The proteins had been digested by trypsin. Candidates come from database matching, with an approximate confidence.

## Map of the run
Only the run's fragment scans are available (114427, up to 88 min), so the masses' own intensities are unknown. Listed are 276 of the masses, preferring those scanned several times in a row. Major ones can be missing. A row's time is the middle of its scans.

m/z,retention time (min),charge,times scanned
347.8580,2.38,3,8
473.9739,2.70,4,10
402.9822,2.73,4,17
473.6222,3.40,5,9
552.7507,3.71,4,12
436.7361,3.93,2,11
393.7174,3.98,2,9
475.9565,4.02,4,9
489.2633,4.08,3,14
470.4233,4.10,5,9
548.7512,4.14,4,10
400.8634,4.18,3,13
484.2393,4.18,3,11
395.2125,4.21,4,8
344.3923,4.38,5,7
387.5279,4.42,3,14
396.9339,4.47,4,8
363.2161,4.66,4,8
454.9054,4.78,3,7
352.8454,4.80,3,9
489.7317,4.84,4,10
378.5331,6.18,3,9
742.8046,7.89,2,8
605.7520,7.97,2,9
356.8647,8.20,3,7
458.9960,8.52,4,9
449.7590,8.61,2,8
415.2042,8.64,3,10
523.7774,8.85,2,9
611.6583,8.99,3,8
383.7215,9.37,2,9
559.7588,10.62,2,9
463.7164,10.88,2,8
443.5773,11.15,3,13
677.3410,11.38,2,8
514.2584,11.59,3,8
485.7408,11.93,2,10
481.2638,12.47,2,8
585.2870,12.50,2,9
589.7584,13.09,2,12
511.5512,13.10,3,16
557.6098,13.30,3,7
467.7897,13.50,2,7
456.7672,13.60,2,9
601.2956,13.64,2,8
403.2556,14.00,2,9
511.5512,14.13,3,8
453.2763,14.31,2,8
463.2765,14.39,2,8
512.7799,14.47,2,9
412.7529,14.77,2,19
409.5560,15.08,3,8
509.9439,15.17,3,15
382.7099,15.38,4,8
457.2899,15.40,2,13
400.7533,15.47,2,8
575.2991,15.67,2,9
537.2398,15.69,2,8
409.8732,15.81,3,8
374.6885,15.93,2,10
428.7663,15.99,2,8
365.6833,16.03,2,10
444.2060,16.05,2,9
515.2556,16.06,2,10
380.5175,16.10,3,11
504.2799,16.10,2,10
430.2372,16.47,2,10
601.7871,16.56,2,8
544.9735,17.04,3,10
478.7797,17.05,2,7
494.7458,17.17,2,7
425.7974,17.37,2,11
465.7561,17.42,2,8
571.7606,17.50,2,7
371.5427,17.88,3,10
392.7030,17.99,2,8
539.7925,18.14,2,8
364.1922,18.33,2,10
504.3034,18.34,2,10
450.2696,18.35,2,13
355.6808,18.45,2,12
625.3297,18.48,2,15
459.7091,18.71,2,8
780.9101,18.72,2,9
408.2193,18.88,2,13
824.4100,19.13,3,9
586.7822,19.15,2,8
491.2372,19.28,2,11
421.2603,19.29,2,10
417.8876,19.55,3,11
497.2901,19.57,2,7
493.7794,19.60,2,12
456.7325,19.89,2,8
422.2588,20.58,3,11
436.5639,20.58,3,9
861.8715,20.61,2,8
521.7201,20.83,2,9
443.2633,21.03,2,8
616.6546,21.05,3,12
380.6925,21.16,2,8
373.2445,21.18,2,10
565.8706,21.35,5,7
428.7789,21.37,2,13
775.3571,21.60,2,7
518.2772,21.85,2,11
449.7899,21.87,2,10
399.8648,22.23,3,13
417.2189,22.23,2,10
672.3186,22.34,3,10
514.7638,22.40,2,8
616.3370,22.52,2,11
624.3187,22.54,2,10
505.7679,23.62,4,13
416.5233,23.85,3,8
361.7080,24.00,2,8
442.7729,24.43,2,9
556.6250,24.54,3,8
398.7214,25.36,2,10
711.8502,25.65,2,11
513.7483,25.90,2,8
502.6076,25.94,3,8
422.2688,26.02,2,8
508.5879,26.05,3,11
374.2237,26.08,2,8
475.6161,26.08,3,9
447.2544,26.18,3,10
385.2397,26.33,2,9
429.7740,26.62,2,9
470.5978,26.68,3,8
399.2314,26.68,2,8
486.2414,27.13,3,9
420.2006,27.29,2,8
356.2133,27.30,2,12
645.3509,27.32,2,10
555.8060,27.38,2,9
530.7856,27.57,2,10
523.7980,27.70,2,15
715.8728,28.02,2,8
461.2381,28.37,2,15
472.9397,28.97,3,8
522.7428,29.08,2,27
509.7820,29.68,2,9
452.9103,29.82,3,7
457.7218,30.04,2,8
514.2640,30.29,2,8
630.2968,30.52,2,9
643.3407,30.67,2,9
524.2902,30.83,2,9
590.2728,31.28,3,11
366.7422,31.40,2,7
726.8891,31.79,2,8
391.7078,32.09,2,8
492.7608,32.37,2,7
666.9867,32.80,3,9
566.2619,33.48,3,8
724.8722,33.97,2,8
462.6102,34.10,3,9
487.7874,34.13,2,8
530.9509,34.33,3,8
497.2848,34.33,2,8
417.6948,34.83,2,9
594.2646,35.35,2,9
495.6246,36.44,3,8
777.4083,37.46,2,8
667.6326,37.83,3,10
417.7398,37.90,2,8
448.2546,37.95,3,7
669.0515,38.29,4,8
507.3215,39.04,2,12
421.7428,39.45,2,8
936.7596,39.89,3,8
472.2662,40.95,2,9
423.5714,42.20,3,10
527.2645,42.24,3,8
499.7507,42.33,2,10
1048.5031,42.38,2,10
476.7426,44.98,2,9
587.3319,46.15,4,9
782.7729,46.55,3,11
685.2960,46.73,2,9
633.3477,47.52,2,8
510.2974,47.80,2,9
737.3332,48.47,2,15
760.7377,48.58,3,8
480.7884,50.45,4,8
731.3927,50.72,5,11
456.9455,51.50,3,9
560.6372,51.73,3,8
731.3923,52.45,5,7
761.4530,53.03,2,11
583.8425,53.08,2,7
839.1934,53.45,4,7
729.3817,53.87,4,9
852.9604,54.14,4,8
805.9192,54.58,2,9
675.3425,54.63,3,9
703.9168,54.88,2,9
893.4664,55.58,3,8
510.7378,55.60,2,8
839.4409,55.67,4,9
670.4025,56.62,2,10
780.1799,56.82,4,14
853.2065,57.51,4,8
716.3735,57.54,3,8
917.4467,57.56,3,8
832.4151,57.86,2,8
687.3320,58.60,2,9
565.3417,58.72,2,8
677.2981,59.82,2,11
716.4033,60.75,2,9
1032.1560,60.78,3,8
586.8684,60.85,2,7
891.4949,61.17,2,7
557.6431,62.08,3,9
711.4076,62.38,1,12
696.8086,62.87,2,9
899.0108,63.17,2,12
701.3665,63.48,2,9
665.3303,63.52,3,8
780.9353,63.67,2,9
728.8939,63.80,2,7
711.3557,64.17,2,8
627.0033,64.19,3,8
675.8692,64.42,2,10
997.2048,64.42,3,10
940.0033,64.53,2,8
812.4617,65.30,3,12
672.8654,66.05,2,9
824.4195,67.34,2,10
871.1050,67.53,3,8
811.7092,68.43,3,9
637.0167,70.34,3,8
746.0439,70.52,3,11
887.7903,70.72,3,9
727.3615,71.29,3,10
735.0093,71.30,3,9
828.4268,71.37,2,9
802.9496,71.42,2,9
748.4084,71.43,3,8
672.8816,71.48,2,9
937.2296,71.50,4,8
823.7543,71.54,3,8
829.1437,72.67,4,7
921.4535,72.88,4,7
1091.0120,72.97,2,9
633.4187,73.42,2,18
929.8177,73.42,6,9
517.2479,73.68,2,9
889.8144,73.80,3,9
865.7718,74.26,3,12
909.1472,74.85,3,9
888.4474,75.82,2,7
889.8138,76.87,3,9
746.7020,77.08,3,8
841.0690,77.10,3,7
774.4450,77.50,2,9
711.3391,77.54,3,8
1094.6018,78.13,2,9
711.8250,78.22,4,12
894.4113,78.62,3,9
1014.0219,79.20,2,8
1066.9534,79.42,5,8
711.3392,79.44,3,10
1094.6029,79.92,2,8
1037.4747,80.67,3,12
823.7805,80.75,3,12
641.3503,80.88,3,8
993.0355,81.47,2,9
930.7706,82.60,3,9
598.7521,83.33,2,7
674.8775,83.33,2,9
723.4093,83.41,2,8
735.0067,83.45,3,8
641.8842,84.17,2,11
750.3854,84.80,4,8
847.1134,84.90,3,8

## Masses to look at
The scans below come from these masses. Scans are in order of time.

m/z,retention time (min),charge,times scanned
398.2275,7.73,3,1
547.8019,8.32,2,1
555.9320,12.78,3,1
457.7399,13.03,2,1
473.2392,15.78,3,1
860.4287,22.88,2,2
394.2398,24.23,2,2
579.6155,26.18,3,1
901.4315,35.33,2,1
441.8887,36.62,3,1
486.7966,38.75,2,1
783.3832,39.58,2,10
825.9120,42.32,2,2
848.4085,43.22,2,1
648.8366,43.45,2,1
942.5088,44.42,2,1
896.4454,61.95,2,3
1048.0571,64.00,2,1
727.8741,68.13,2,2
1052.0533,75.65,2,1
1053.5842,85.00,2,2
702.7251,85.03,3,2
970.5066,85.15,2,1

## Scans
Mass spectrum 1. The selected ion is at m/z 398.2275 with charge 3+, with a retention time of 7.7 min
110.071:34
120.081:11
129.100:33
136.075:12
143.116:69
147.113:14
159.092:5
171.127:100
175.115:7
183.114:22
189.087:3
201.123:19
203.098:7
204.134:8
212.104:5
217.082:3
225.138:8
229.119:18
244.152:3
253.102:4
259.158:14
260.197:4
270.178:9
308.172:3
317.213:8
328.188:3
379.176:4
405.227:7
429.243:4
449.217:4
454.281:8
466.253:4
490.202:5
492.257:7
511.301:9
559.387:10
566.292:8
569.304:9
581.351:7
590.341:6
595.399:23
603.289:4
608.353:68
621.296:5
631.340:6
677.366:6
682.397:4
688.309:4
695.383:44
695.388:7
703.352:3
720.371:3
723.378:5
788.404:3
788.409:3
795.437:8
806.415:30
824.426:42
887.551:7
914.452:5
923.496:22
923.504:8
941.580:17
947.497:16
Explained peaks: 147.11 y(1) +K, 204.13 y(2) +G, 454.28 y(4) +HL, 511.30 y(5) +G, 608.35 y(6) +P, 695.38 y(7) +S, 824.43 y(8) +E, 923.50 y(9) +V, 270.18 b(3) +VAV, 677.37 y(7)-18, 806.42 y(8)-18, 143.12 a(2), 189.09 int(ES-28), 201.12 int(VE-28), 217.08 int(ES), 229.12 int(VE), 308.17 int(GHL), 328.19 int(VVE), 405.23 int(PGHL), 110.07 imm(H)
Matches: {"VAVVESPGHLGK": "99%"}

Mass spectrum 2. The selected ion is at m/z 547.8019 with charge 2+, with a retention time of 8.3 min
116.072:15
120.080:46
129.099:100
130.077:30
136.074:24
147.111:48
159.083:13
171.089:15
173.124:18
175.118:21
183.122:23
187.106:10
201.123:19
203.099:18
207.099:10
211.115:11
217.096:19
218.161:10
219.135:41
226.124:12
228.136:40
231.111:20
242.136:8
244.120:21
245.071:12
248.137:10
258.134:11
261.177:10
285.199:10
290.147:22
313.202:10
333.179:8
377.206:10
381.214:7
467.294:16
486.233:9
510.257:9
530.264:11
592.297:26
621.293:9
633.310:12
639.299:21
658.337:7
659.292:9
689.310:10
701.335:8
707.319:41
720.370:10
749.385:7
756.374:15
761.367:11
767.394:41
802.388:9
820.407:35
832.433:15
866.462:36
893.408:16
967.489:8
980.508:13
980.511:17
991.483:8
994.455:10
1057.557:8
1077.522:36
Explained peaks: 147.11 y(1) +K, 381.21 y(3) +FS, 510.26 y(4) +E, 639.30 y(5) +E, 767.39 y(6) +K, 866.46 y(7) +V, 980.51 y(8) +N, 228.14 b(2) +LN, 621.29 y(5)-18, 749.39 y(6)-18, 120.08 imm(F)
Matches: {"LNVKEEFSK with an M+1 precursor": "99%"}

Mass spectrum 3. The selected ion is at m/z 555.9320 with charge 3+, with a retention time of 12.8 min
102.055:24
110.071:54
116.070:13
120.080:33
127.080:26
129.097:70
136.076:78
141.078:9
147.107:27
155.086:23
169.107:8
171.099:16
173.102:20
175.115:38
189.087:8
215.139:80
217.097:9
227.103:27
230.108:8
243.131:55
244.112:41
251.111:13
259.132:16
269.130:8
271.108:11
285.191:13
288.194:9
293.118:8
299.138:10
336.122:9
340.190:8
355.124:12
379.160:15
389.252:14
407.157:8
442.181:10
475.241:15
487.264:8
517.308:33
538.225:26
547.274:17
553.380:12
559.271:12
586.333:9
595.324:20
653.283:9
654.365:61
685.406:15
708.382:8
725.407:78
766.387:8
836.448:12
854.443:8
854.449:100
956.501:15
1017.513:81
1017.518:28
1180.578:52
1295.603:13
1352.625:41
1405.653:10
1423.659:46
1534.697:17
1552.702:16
Explained peaks: 389.25 y(3) +TLR, 517.31 y(4) +Q, 654.37 y(5) +H, 725.41 y(6) +A, 854.45 y(7) +E, 1017.51 y(8) +Y, 1180.58 y(9) +Y, 1295.60 y(10) +D, 1352.63 y(11) +G, 1423.66 y(12) +A, 1552.70 y(13) +E, 243.13 b(2) +IE, 708.38 y(6)-17, 836.45 y(7)-18, 1405.65 y(12)-18, 1534.70 y(13)-18, 215.14 a(2), 336.12 int(GDY), 407.16 int(AGDY), 102.06 imm(E), 110.07 imm(H), 136.08 imm(Y)
Matches: {"IEAGDYYEAHQTLR": "99%"}

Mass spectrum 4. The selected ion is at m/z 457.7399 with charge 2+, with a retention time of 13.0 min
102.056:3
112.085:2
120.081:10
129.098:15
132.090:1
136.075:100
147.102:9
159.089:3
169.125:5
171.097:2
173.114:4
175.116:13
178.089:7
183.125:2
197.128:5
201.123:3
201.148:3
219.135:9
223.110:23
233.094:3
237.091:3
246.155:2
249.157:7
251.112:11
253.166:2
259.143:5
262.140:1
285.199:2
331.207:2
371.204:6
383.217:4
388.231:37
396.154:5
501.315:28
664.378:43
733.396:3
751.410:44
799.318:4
Explained peaks: 331.21 y(3) +GVR, 388.23 y(4) +G, 501.32 y(5) +I, 664.38 y(6) +Y, 751.41 y(7) +S, 371.20 y(4)-17, 733.40 y(7)-18, 233.09 b(2)-18, 396.15 b(3)-18, 223.11 a(2), 136.08 imm(Y)
Matches: {"YSYIGGVR": "99%"}

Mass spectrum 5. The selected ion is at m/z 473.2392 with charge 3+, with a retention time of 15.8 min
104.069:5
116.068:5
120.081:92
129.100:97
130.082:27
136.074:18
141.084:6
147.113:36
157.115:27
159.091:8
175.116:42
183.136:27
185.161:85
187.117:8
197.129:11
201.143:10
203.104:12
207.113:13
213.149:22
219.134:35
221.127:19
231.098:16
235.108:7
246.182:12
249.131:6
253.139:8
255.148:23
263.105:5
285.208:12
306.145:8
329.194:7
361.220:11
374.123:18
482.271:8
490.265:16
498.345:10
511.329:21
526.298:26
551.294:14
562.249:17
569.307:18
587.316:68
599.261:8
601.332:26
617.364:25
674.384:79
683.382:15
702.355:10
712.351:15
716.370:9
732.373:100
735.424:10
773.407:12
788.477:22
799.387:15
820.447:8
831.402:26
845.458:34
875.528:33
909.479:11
Explained peaks: 175.12 y(1) +R, 361.22 y(3) +SV, 490.27 y(4) +E, 587.32 y(5) +P, 702.36 y(6) +D, 482.27 b(4), 569.31 b(5) +S, 716.37 b(6) +F, 831.40 b(7) +D, 551.29 b(5)-18, 120.08 imm(F)
Matches: {"ERPVSFDPESVR": "99%"}

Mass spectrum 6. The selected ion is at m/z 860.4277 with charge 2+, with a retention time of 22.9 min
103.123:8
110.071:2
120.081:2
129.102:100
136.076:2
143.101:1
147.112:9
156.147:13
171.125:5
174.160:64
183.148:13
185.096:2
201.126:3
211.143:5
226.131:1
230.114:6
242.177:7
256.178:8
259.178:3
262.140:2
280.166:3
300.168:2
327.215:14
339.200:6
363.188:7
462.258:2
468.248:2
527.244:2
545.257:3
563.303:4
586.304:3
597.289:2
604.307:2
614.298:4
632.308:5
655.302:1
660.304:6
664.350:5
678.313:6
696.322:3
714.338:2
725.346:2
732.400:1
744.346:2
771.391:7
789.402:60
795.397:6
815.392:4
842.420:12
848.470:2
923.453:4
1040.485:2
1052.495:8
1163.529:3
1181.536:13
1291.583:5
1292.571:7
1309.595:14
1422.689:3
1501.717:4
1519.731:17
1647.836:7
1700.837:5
Explained peaks: 147.11 y(1) +K, 262.14 y(2) +D, 363.19 y(3) +T, 462.26 y(4) +V, 563.30 y(5) +T, 664.35 y(6) +T, 795.40 y(7) +M, 923.45 y(8) +Q, 1052.50 y(9) +E, 1181.54 y(10) +E, 1309.60 y(11) +Q, 655.30 y(11)^2, 1422.69 y(12) +I, 1519.73 y(13) +P, 201.13 b(2) +IS, 129.10 y(1)-18, 1163.53 y(10)-18, 1291.58 y(11)-18, 1292.57 y(11)-17, 1501.72 y(13)-18, 280.17 b(3)-18, 468.25 int(PIQE), 597.29 int(PIQEE), 725.35 int(PIQEEQ)
Matches: {"ISPIQEEQMTTVTDK": "99%"}

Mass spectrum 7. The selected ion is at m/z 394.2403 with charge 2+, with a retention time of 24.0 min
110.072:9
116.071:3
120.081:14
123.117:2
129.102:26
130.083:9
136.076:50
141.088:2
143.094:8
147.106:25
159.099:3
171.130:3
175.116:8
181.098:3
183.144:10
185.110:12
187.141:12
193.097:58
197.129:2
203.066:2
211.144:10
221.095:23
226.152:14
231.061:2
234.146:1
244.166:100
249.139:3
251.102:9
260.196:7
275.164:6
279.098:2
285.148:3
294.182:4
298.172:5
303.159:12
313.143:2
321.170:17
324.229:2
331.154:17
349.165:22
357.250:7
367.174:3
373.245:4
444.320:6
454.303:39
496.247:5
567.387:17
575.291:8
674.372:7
Explained peaks: 244.17 y(2) +PK, 357.25 y(3) +L, 454.30 y(4) +P, 567.39 y(5) +I, 221.10 b(2) +GY, 129.10 y(1)-18, 193.10 a(2), 211.14 int(IP), 324.23 int(IPL), 136.08 imm(Y)
Matches: {"GYIPLPK": "70%"}

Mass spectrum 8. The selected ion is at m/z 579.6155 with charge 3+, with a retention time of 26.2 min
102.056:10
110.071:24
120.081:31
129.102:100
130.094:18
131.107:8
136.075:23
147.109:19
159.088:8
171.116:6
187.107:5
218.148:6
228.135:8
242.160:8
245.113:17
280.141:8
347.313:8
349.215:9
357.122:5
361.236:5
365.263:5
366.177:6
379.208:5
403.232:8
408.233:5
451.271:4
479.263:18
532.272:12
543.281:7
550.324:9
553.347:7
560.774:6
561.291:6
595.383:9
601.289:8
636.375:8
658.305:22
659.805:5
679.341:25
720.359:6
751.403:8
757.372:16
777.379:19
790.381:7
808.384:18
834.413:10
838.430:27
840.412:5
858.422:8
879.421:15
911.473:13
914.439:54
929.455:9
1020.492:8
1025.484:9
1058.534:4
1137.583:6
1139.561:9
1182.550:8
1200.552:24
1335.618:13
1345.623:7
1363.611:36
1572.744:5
Explained peaks: 218.15 y(2) +AK, 403.23 y(4) +AN, 532.27 y(5) +E, 679.34 y(6) +F, 808.38 y(7) +E, 879.42 y(8) +A, 543.28 b(5), 658.31 b(6) +D, 757.37 b(7) +V, 858.42 b(8) +T, 929.46 b(9) +A, 129.10 y(1)-18, 790.38 y(7)-18, 1363.61 y(13)-17, 840.41 b(8)-18, 102.06 imm(E), 120.08 imm(F)
Matches: {"KLN[Deamidated]GEDVTAEFEANAK": "95%"}

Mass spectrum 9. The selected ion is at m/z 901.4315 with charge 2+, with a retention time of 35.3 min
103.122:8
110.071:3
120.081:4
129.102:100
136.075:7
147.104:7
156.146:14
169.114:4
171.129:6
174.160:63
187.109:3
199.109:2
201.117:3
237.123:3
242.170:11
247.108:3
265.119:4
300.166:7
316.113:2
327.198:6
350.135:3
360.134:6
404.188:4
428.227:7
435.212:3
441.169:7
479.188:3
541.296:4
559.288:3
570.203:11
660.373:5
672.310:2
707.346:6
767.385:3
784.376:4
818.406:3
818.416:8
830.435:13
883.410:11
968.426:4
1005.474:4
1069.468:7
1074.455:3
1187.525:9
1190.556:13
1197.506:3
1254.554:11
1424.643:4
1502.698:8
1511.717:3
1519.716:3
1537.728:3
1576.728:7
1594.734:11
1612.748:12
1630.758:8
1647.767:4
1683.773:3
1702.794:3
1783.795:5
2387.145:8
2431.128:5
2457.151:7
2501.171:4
Explained peaks: 404.19 y(3) +NDR, 707.35 y(6) +GFV, 968.43 y(8) +NM[Oxidation], 1069.47 y(9) +T, 1254.55 y(11) +GQ, 1424.64 y(13) +GL, 1537.73 y(14) +I, 265.12 b(2) +YT, 1005.47 y(9)-64, 1190.56 y(11)-64, 1519.72 y(14)-18, 247.11 b(2)-18, 237.12 a(2), 120.08 imm(F), 136.08 imm(Y)
Matches: {"YTIGLGQTNM[Oxidation]GFVNDR": "90%"}

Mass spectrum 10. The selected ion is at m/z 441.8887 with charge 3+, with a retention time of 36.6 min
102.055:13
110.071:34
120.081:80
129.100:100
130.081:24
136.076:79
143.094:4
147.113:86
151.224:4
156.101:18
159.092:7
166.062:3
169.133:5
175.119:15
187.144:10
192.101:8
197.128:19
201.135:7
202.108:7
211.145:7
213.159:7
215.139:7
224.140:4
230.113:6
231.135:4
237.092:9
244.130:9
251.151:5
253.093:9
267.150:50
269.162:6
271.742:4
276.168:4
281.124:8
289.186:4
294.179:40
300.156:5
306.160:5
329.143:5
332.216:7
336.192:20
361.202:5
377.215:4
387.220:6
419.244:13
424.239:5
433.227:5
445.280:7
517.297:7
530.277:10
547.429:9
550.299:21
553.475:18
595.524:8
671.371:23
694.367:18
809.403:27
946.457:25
Explained peaks: 175.12 y(1) +R, 306.16 y(2) +M, 419.24 y(3) +I, 694.37 y(5) +FQ, 809.40 y(6) +D, 946.46 y(7) +H, 530.28 y(8)^2 +L, 110.07 imm(H), 120.08 imm(F), 136.08 imm(Y)
Matches: {"YTLHDFQIMR": "98%"}

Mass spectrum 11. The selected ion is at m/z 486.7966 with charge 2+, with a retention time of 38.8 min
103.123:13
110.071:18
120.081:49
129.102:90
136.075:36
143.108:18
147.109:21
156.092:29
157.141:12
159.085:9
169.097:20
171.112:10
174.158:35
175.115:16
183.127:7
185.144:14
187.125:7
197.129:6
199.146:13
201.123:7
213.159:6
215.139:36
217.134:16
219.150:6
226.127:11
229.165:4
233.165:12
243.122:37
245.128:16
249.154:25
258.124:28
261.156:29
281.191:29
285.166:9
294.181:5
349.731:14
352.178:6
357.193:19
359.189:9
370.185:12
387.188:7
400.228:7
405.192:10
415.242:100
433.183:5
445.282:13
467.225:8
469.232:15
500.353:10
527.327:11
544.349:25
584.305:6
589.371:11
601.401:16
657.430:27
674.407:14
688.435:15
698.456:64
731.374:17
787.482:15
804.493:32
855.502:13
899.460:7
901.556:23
Explained peaks: 261.16 y(2) +NK, 445.28 y(4) +AL, 544.35 y(5) +V, 657.43 y(6) +I, 804.49 y(7) +F, 901.56 y(8) +P, 169.10 b(2) +AP, 129.10 y(1)-18, 527.33 y(5)-17, 787.48 y(7)-17, 120.08 imm(F)
Matches: {"APFIVALNK": "99%"}

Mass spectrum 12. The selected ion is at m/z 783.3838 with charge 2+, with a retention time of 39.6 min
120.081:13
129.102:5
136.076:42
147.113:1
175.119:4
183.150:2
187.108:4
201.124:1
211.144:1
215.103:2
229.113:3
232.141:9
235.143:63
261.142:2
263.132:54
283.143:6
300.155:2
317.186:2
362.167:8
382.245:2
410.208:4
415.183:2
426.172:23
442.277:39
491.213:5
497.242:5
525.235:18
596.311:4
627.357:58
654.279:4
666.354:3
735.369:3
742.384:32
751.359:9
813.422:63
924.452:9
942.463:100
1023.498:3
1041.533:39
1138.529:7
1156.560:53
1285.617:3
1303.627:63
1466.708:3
Explained peaks: 175.12 y(1) +R, 232.14 y(2) +G, 442.28 y(4) +PL, 627.36 y(6) +GQ, 742.38 y(7) +D, 813.42 y(8) +A, 942.46 y(9) +E, 1041.53 y(10) +V, 1156.56 y(11) +D, 1303.63 y(12) +F, 410.21 b(3) +VYF, 525.24 b(4) +D, 924.45 y(9)-18, 1285.62 y(12)-18, 235.14 a(2), 497.24 a(4), 183.15 int(PL-28), 187.11 int(DV-28), 211.14 int(PL), 215.10 int(DV), 300.16 int(VEA), 415.18 int(DVEA), 491.21 int(FDVE), 120.08 imm(F), 136.08 imm(Y)
Matches: {"VYFDVEADGQPLGR": "99%"}

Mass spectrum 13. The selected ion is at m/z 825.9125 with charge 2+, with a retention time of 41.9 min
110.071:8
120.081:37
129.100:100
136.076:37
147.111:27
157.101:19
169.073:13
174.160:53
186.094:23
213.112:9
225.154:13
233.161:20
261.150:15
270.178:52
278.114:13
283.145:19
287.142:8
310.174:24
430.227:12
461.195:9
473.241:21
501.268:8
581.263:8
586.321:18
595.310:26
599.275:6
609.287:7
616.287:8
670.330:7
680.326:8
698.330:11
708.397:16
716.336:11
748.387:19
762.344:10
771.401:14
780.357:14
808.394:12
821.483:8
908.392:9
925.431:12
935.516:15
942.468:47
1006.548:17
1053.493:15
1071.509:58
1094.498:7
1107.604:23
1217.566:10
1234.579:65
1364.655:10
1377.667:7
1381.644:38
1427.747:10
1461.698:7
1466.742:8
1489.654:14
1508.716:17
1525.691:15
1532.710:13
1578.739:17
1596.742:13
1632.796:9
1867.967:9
Explained peaks: 147.11 y(1) +K, 310.17 y(2) +Y, 473.24 y(3) +Y, 586.32 y(4) +L, 771.40 y(6) +GQ, 942.47 y(8) +NG, 1071.51 y(9) +E, 1234.58 y(10) +Y, 1381.64 y(11) +F, 270.18 b(3) +GVI, 925.43 y(8)-17, 1053.49 y(9)-18, 1217.57 y(10)-17, 609.29 y(10)-17^2, 129.10 a(2), 120.08 imm(F), 136.08 imm(Y)
Matches: {"GVIFYENGGQLYYK": "99%"}

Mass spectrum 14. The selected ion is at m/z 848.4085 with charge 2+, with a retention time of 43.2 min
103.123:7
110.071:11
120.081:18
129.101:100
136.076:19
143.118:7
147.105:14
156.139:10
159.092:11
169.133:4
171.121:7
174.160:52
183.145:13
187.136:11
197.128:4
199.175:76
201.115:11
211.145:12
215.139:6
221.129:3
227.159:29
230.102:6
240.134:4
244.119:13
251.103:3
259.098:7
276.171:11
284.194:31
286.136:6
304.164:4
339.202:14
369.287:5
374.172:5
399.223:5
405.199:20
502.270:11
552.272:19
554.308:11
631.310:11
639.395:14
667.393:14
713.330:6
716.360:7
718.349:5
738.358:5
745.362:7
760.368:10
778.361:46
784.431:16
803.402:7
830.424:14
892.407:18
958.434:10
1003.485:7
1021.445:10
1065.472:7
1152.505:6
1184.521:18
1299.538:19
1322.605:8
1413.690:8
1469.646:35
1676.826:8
Explained peaks: 405.20 y(3) +KEE, 552.27 y(4) +F, 778.36 y(6) +PE, 892.41 y(7) +N, 1021.45 y(8) +E, 1184.52 y(9) +Y, 1299.54 y(10) +D, 1469.65 y(12) +GL, 284.19 b(3) +IIG, 374.17 int(PEF), 399.22 int(IGLD), 502.27 int(PEFK), 631.31 int(PEFKE), 120.08 imm(F), 136.08 imm(Y)
Matches: {"IIGLDYENPEFKEE": "99%"}

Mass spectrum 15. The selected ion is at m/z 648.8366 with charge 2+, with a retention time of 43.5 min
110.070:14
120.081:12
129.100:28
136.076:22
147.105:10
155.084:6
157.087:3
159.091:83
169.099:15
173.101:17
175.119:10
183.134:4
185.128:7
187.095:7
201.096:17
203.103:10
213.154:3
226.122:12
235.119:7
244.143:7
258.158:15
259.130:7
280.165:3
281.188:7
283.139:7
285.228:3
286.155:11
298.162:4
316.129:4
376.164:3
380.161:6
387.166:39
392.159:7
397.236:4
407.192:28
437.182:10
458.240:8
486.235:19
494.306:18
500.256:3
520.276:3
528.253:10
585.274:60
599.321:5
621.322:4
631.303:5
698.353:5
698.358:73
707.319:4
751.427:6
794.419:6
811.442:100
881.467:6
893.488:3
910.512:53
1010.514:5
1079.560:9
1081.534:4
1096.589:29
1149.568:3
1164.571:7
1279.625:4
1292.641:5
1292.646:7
Explained peaks: 175.12 y(1) +R, 528.25 y(4) +HSE, 585.27 y(5) +G, 698.36 y(6) +L, 811.44 y(7) +I, 910.51 y(8) +V, 1096.59 y(9) +W, 387.17 b(3) +AEW, 486.24 b(4) +V, 599.32 b(5) +I, 794.42 y(7)-17, 893.49 y(8)-17, 1079.56 y(9)-17, 458.24 a(4), 258.16 int(WV-28), 286.16 int(WV), 316.13 int(EW), 110.07 imm(H), 159.09 imm(W)
Matches: {"AEWVILGHSER": "99%"}

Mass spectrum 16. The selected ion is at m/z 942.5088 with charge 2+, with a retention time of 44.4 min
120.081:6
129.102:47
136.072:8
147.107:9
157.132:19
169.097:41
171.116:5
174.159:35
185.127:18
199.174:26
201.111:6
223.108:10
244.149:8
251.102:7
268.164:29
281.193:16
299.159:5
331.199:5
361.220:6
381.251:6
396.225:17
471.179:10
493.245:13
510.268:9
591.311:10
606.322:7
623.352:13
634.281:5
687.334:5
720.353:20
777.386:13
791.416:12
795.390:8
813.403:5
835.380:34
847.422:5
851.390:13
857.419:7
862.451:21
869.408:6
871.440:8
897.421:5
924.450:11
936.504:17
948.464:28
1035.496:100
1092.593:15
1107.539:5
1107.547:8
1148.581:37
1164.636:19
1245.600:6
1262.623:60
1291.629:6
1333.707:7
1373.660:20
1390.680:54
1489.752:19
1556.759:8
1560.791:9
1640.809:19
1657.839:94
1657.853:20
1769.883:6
Explained peaks: 361.22 y(3) +SVR, 591.31 y(5) +TE, 720.35 y(6) +E, 835.38 y(7) +D, 948.46 y(8) +I, 1035.50 y(9) +S, 1148.58 y(10) +L, 1262.62 y(11) +N, 1390.68 y(12) +Q, 1489.75 y(13) +V, 1560.79 y(14) +A, 1657.84 y(15) +P, 1245.60 y(11)-17, 1373.66 y(12)-17, 687.33 y(12)-17^2, 1640.81 y(15)-17, 169.10 int(PA), 268.16 int(PAV), 381.25 int(IPAV), 396.23 int(PAVQ), 510.27 int(PAVQN), 623.35 int(PAVQNL)
Matches: {"IIPAVQNLSIDETESVR": "99%"}

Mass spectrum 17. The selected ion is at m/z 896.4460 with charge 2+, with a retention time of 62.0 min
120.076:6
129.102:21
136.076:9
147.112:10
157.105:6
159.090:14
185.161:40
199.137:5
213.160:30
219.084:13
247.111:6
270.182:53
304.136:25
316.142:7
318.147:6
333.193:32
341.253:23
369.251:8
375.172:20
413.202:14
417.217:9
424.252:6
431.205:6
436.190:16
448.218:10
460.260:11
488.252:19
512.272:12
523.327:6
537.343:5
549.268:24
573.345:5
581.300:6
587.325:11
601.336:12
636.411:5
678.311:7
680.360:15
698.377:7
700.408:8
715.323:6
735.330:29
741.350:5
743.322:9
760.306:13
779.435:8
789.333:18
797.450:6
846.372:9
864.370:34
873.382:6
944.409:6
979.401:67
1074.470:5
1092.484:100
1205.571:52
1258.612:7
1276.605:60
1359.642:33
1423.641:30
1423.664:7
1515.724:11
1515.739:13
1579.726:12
Explained peaks: 147.11 y(1) +K, 333.19 y(2) +W, 448.22 y(3) +D, 549.27 y(4) +T, 678.31 y(5) +E, 735.33 y(6) +G, 864.37 y(7) +E, 979.40 y(8) +D, 1092.48 y(9) +L, 1205.57 y(10) +L, 1276.61 y(11) +A, 1423.64 y(12) +M[Oxidation], 1579.73 y(14) +GV, 213.16 b(2) +VL, 270.18 b(3) +G, 369.25 b(4) +V, 587.33 b(6) +M[Oxidation]A, 700.41 b(7) +L, 129.10 y(1)-18, 846.37 y(7)-18, 1074.47 y(9)-18, 1258.61 y(11)-18, 1359.64 y(12)-64, 1515.74 y(14)-64, 523.33 b(6)-64, 636.41 b(7)-64, 185.16 a(2), 341.25 a(4), 247.11 int(VM[Oxidation]), 318.15 int(VM[Oxidation]A), 375.17 int(GVM[Oxidation]A), 417.22 int(LGVM[Oxidation]), 159.09 imm(W)
Matches: {"VLGVM[Oxidation]ALLDEGETDWK": "99%"}

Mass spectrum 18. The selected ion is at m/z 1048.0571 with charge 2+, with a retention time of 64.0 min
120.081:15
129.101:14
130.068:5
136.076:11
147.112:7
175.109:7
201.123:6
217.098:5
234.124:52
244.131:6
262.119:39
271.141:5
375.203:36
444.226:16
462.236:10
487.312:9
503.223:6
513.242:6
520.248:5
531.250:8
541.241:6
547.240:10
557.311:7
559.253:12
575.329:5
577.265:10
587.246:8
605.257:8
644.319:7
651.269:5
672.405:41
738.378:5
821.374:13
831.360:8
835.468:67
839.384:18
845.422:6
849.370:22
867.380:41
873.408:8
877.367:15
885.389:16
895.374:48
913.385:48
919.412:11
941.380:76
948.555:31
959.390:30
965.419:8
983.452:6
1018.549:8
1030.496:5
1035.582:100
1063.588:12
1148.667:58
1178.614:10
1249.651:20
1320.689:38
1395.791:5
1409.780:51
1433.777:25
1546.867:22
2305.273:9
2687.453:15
Explained peaks: 1063.59 y(10), 1178.61 y(11) +D, 1249.65 y(12) +A, 1320.69 y(13) +A, 1433.78 y(14) +I, 1546.87 y(15) +I, 136.08 imm(Y)
Matches: {"YNNGVIIAADNLGAYGSLLR with an M+1 precursor": "75%"}

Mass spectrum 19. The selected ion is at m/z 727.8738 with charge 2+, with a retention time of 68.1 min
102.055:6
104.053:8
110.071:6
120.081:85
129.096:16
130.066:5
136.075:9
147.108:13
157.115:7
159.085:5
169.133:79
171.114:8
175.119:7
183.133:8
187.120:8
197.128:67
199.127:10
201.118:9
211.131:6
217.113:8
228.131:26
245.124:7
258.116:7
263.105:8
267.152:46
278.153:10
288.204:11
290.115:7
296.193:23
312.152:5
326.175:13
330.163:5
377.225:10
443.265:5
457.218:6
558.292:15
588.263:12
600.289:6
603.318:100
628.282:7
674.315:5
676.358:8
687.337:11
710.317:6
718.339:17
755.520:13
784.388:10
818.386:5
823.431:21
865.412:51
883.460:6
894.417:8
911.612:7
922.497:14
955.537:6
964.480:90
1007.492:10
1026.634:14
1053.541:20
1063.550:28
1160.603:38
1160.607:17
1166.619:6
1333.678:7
Explained peaks: 278.15 y(2) +MK, 377.23 y(3) +V, 603.32 y(5) +PE, 718.34 y(6) +D, 865.41 y(7) +F, 964.48 y(8) +V, 1063.55 y(9) +V, 1160.60 y(10) +P, 267.15 a(2), 169.13 int(PV-28), 197.13 int(PV), 443.27 int(FPVV), 558.29 int(PVVFD), 102.06 imm(E), 104.05 imm(M), 120.08 imm(F)
Matches: {"FFPVVFDPEVMK": "99%"}

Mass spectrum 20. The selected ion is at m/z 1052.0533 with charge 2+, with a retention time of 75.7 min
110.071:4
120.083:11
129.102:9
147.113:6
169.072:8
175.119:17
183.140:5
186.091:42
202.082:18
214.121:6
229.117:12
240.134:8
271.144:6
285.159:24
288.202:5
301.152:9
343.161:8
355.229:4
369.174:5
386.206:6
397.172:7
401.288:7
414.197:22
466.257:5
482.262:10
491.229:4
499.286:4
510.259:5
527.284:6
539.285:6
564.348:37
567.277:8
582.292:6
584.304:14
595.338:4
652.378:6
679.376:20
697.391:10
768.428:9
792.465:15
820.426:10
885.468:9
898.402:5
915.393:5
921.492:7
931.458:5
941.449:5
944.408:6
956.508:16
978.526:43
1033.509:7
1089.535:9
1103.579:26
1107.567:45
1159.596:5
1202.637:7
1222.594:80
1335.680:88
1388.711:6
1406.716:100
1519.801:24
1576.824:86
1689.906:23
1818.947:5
Explained peaks: 175.12 y(1) +R, 288.20 y(2) +I, 401.29 y(3) +L, 564.35 y(4) +Y, 679.38 y(5) +D, 792.47 y(6) +I, 921.49 y(7) +E, 978.53 y(8) +G, 1107.57 y(9) +Q[Deamidated], 1222.59 y(10) +D, 1335.68 y(11) +L, 1406.72 y(12) +A, 1519.80 y(13) +L, 1576.82 y(14) +G, 1689.91 y(15) +L, 1818.95 y(16) +E, 186.09 b(2) +AN, 285.16 b(3) +V, 414.20 b(4) +E, 527.28 b(5) +L, 584.30 b(6) +G, 697.39 b(7) +L, 768.43 b(8) +A, 1388.71 y(12)-18, 397.17 b(4)-17, 510.26 b(5)-17, 567.28 b(6)-17, 386.21 a(4), 499.29 a(5), 214.12 int(NV), 229.12 int(VE), 343.16 int(NVE)
Matches: {"ANVELGLALDQ[Deamidated]GEIDYLIR": "99%"}

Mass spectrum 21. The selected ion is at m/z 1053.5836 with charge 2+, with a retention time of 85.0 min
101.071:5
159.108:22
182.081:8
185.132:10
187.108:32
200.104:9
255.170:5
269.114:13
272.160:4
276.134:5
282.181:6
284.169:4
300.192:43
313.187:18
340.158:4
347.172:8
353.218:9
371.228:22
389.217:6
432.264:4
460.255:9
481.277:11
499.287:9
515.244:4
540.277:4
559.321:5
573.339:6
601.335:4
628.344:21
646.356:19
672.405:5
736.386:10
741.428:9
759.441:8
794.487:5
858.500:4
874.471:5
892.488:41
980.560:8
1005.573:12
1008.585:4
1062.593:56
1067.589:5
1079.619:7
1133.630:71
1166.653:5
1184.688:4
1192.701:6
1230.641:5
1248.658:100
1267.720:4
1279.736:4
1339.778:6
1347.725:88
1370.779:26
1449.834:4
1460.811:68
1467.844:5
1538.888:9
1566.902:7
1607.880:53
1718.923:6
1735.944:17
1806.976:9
Explained peaks: 182.08 y(1) +Y, 269.11 y(2) +S, 736.39 y(7), 892.49 y(8) +R, 1005.57 y(9) +I, 1062.59 y(10) +G, 1133.63 y(11) +A, 1248.66 y(12) +D, 1347.73 y(13) +V, 1460.81 y(14) +L, 1607.88 y(15) +F, 1735.94 y(16) +Q, 1806.98 y(17) +A, 187.11 b(2) +SV, 300.19 b(3) +L, 371.23 b(4) +A, 499.29 b(5) +Q, 646.36 b(6) +F, 759.44 b(7) +L, 858.50 b(8) +V, 1370.78 b(13), 1467.84 b(14) +P, 1566.90 b(15) +V, 874.47 y(8)-18, 1230.64 y(12)-18, 1718.92 y(16)-17, 282.18 b(3)-18, 353.22 b(4)-18, 481.28 b(5)-18, 628.34 b(6)-18, 741.43 b(7)-18, 1449.83 b(14)-18, 200.10 int(AQ), 272.16 int(SIA), 276.13 int(QF), 313.19 int(LAQ), 347.17 int(AQF), 389.22 int(QFL), 460.26 int(LAQF), 101.07 imm(Q)
Matches: {"SVLAQFLVDAGIRPVSIASY": "99%"}

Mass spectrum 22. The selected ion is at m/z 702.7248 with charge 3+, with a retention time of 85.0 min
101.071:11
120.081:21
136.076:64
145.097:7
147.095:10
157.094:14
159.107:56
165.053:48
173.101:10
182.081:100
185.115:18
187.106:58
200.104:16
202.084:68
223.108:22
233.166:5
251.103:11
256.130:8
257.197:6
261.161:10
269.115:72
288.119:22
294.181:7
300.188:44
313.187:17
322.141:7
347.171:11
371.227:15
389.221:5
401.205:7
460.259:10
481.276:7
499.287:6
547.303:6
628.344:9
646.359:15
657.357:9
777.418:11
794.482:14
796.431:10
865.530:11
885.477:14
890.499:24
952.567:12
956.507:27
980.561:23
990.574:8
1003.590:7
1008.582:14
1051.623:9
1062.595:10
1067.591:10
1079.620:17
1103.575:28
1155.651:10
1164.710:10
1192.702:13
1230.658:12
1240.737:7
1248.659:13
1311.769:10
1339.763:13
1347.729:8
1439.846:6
Same neutral mass as scan 21, at another charge and at about the same time. Recurring here: that scan's b(4), b(5), b(6), y(1), y(2), y(10), y(12) and y(13).
Explained peaks: 182.08 y(1) +Y, 269.12 y(2) +S, 1062.60 y(10), 1248.66 y(12) +DA, 1347.73 y(13) +V, 187.11 b(2) +SV, 300.19 b(3) +L, 371.23 b(4) +A, 499.29 b(5) +Q, 646.36 b(6) +F, 251.10 y(2)-18, 322.14 y(3)-18, 1230.66 y(12)-18, 481.28 b(5)-18, 628.34 b(6)-18, 956.51 b(9)-17, 200.10 int(AQ), 233.17 int(FL-28), 261.16 int(FL), 313.19 int(LAQ), 347.17 int(AQF), 389.22 int(QFL), 460.26 int(LAQF), 101.07 imm(Q), 120.08 imm(F), 136.08 imm(Y)
Matches: {"SVLAQFLVDAGIRPVSIASY": "99%"}

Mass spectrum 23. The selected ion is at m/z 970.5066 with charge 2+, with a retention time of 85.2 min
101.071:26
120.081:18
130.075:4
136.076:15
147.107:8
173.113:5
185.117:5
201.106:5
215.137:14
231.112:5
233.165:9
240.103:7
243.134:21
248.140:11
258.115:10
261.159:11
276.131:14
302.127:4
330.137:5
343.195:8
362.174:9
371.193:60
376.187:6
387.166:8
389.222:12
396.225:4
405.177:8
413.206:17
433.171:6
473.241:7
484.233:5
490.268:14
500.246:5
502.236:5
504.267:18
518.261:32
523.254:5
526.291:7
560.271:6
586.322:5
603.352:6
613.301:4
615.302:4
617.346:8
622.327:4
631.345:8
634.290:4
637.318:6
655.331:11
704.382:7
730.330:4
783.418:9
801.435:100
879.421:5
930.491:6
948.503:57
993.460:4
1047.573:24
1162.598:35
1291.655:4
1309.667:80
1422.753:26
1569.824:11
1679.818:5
Explained peaks: 504.27 y(4), 617.35 y(5) +I, 704.38 y(6) +S, 801.44 y(7) +P, 948.50 y(8) +F, 1047.57 y(9) +V, 1162.60 y(10) +D, 1309.67 y(11) +F, 655.33 y(11)^2, 1422.75 y(12) +I, 1569.82 y(13) +F, 243.13 b(2) +LE, 371.19 b(3) +Q, 518.26 b(4) +F, 631.35 b(5) +I, 783.42 y(7)-18, 930.49 y(8)-18, 1291.66 y(11)-18, 500.25 b(4)-18, 215.14 a(2), 343.20 a(3), 490.27 a(4), 603.35 a(5), 233.17 int(FI-28), 261.16 int(FI), 376.19 int(IFD), 387.17 int(EQF-18), 405.18 int(EQF), 523.25 int(FIFD), 526.29 int(PSIDL), 101.07 imm(Q), 120.08 imm(F)
Matches: {"LEQFIFDVFPSIDLEK": "99%"}

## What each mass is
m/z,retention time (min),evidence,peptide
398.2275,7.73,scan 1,VAVVESPGHLGK
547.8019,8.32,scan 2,LNVKEEFSK with an M+1 precursor
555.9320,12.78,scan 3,IEAGDYYEAHQTLR
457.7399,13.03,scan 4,YSYIGGVR
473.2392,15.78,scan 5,ERPVSFDPESVR
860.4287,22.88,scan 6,ISPIQEEQMTTVTDK
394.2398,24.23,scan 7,GYIPLPK (uncertain)
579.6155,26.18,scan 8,KLN[Deamidated]GEDVTAEFEANAK
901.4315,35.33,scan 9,YTIGLGQTNM[Oxidation]GFVNDR
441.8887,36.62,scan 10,YTLHDFQIMR
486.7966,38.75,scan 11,APFIVALNK
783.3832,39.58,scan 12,VYFDVEADGQPLGR
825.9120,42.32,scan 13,GVIFYENGGQLYYK
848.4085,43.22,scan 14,IIGLDYENPEFKEE
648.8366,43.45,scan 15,AEWVILGHSER
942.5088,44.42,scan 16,IIPAVQNLSIDETESVR
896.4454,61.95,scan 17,VLGVM[Oxidation]ALLDEGETDWK
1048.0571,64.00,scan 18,YNNGVIIAADNLGAYGSLLR with an M+1 precursor (uncertain)
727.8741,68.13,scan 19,FFPVVFDPEVMK
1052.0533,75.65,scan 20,ANVELGLALDQ[Deamidated]GEIDYLIR
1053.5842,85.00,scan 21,SVLAQFLVDAGIRPVSIASY
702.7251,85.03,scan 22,SVLAQFLVDAGIRPVSIASY
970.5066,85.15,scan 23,LEQFIFDVFPSIDLEK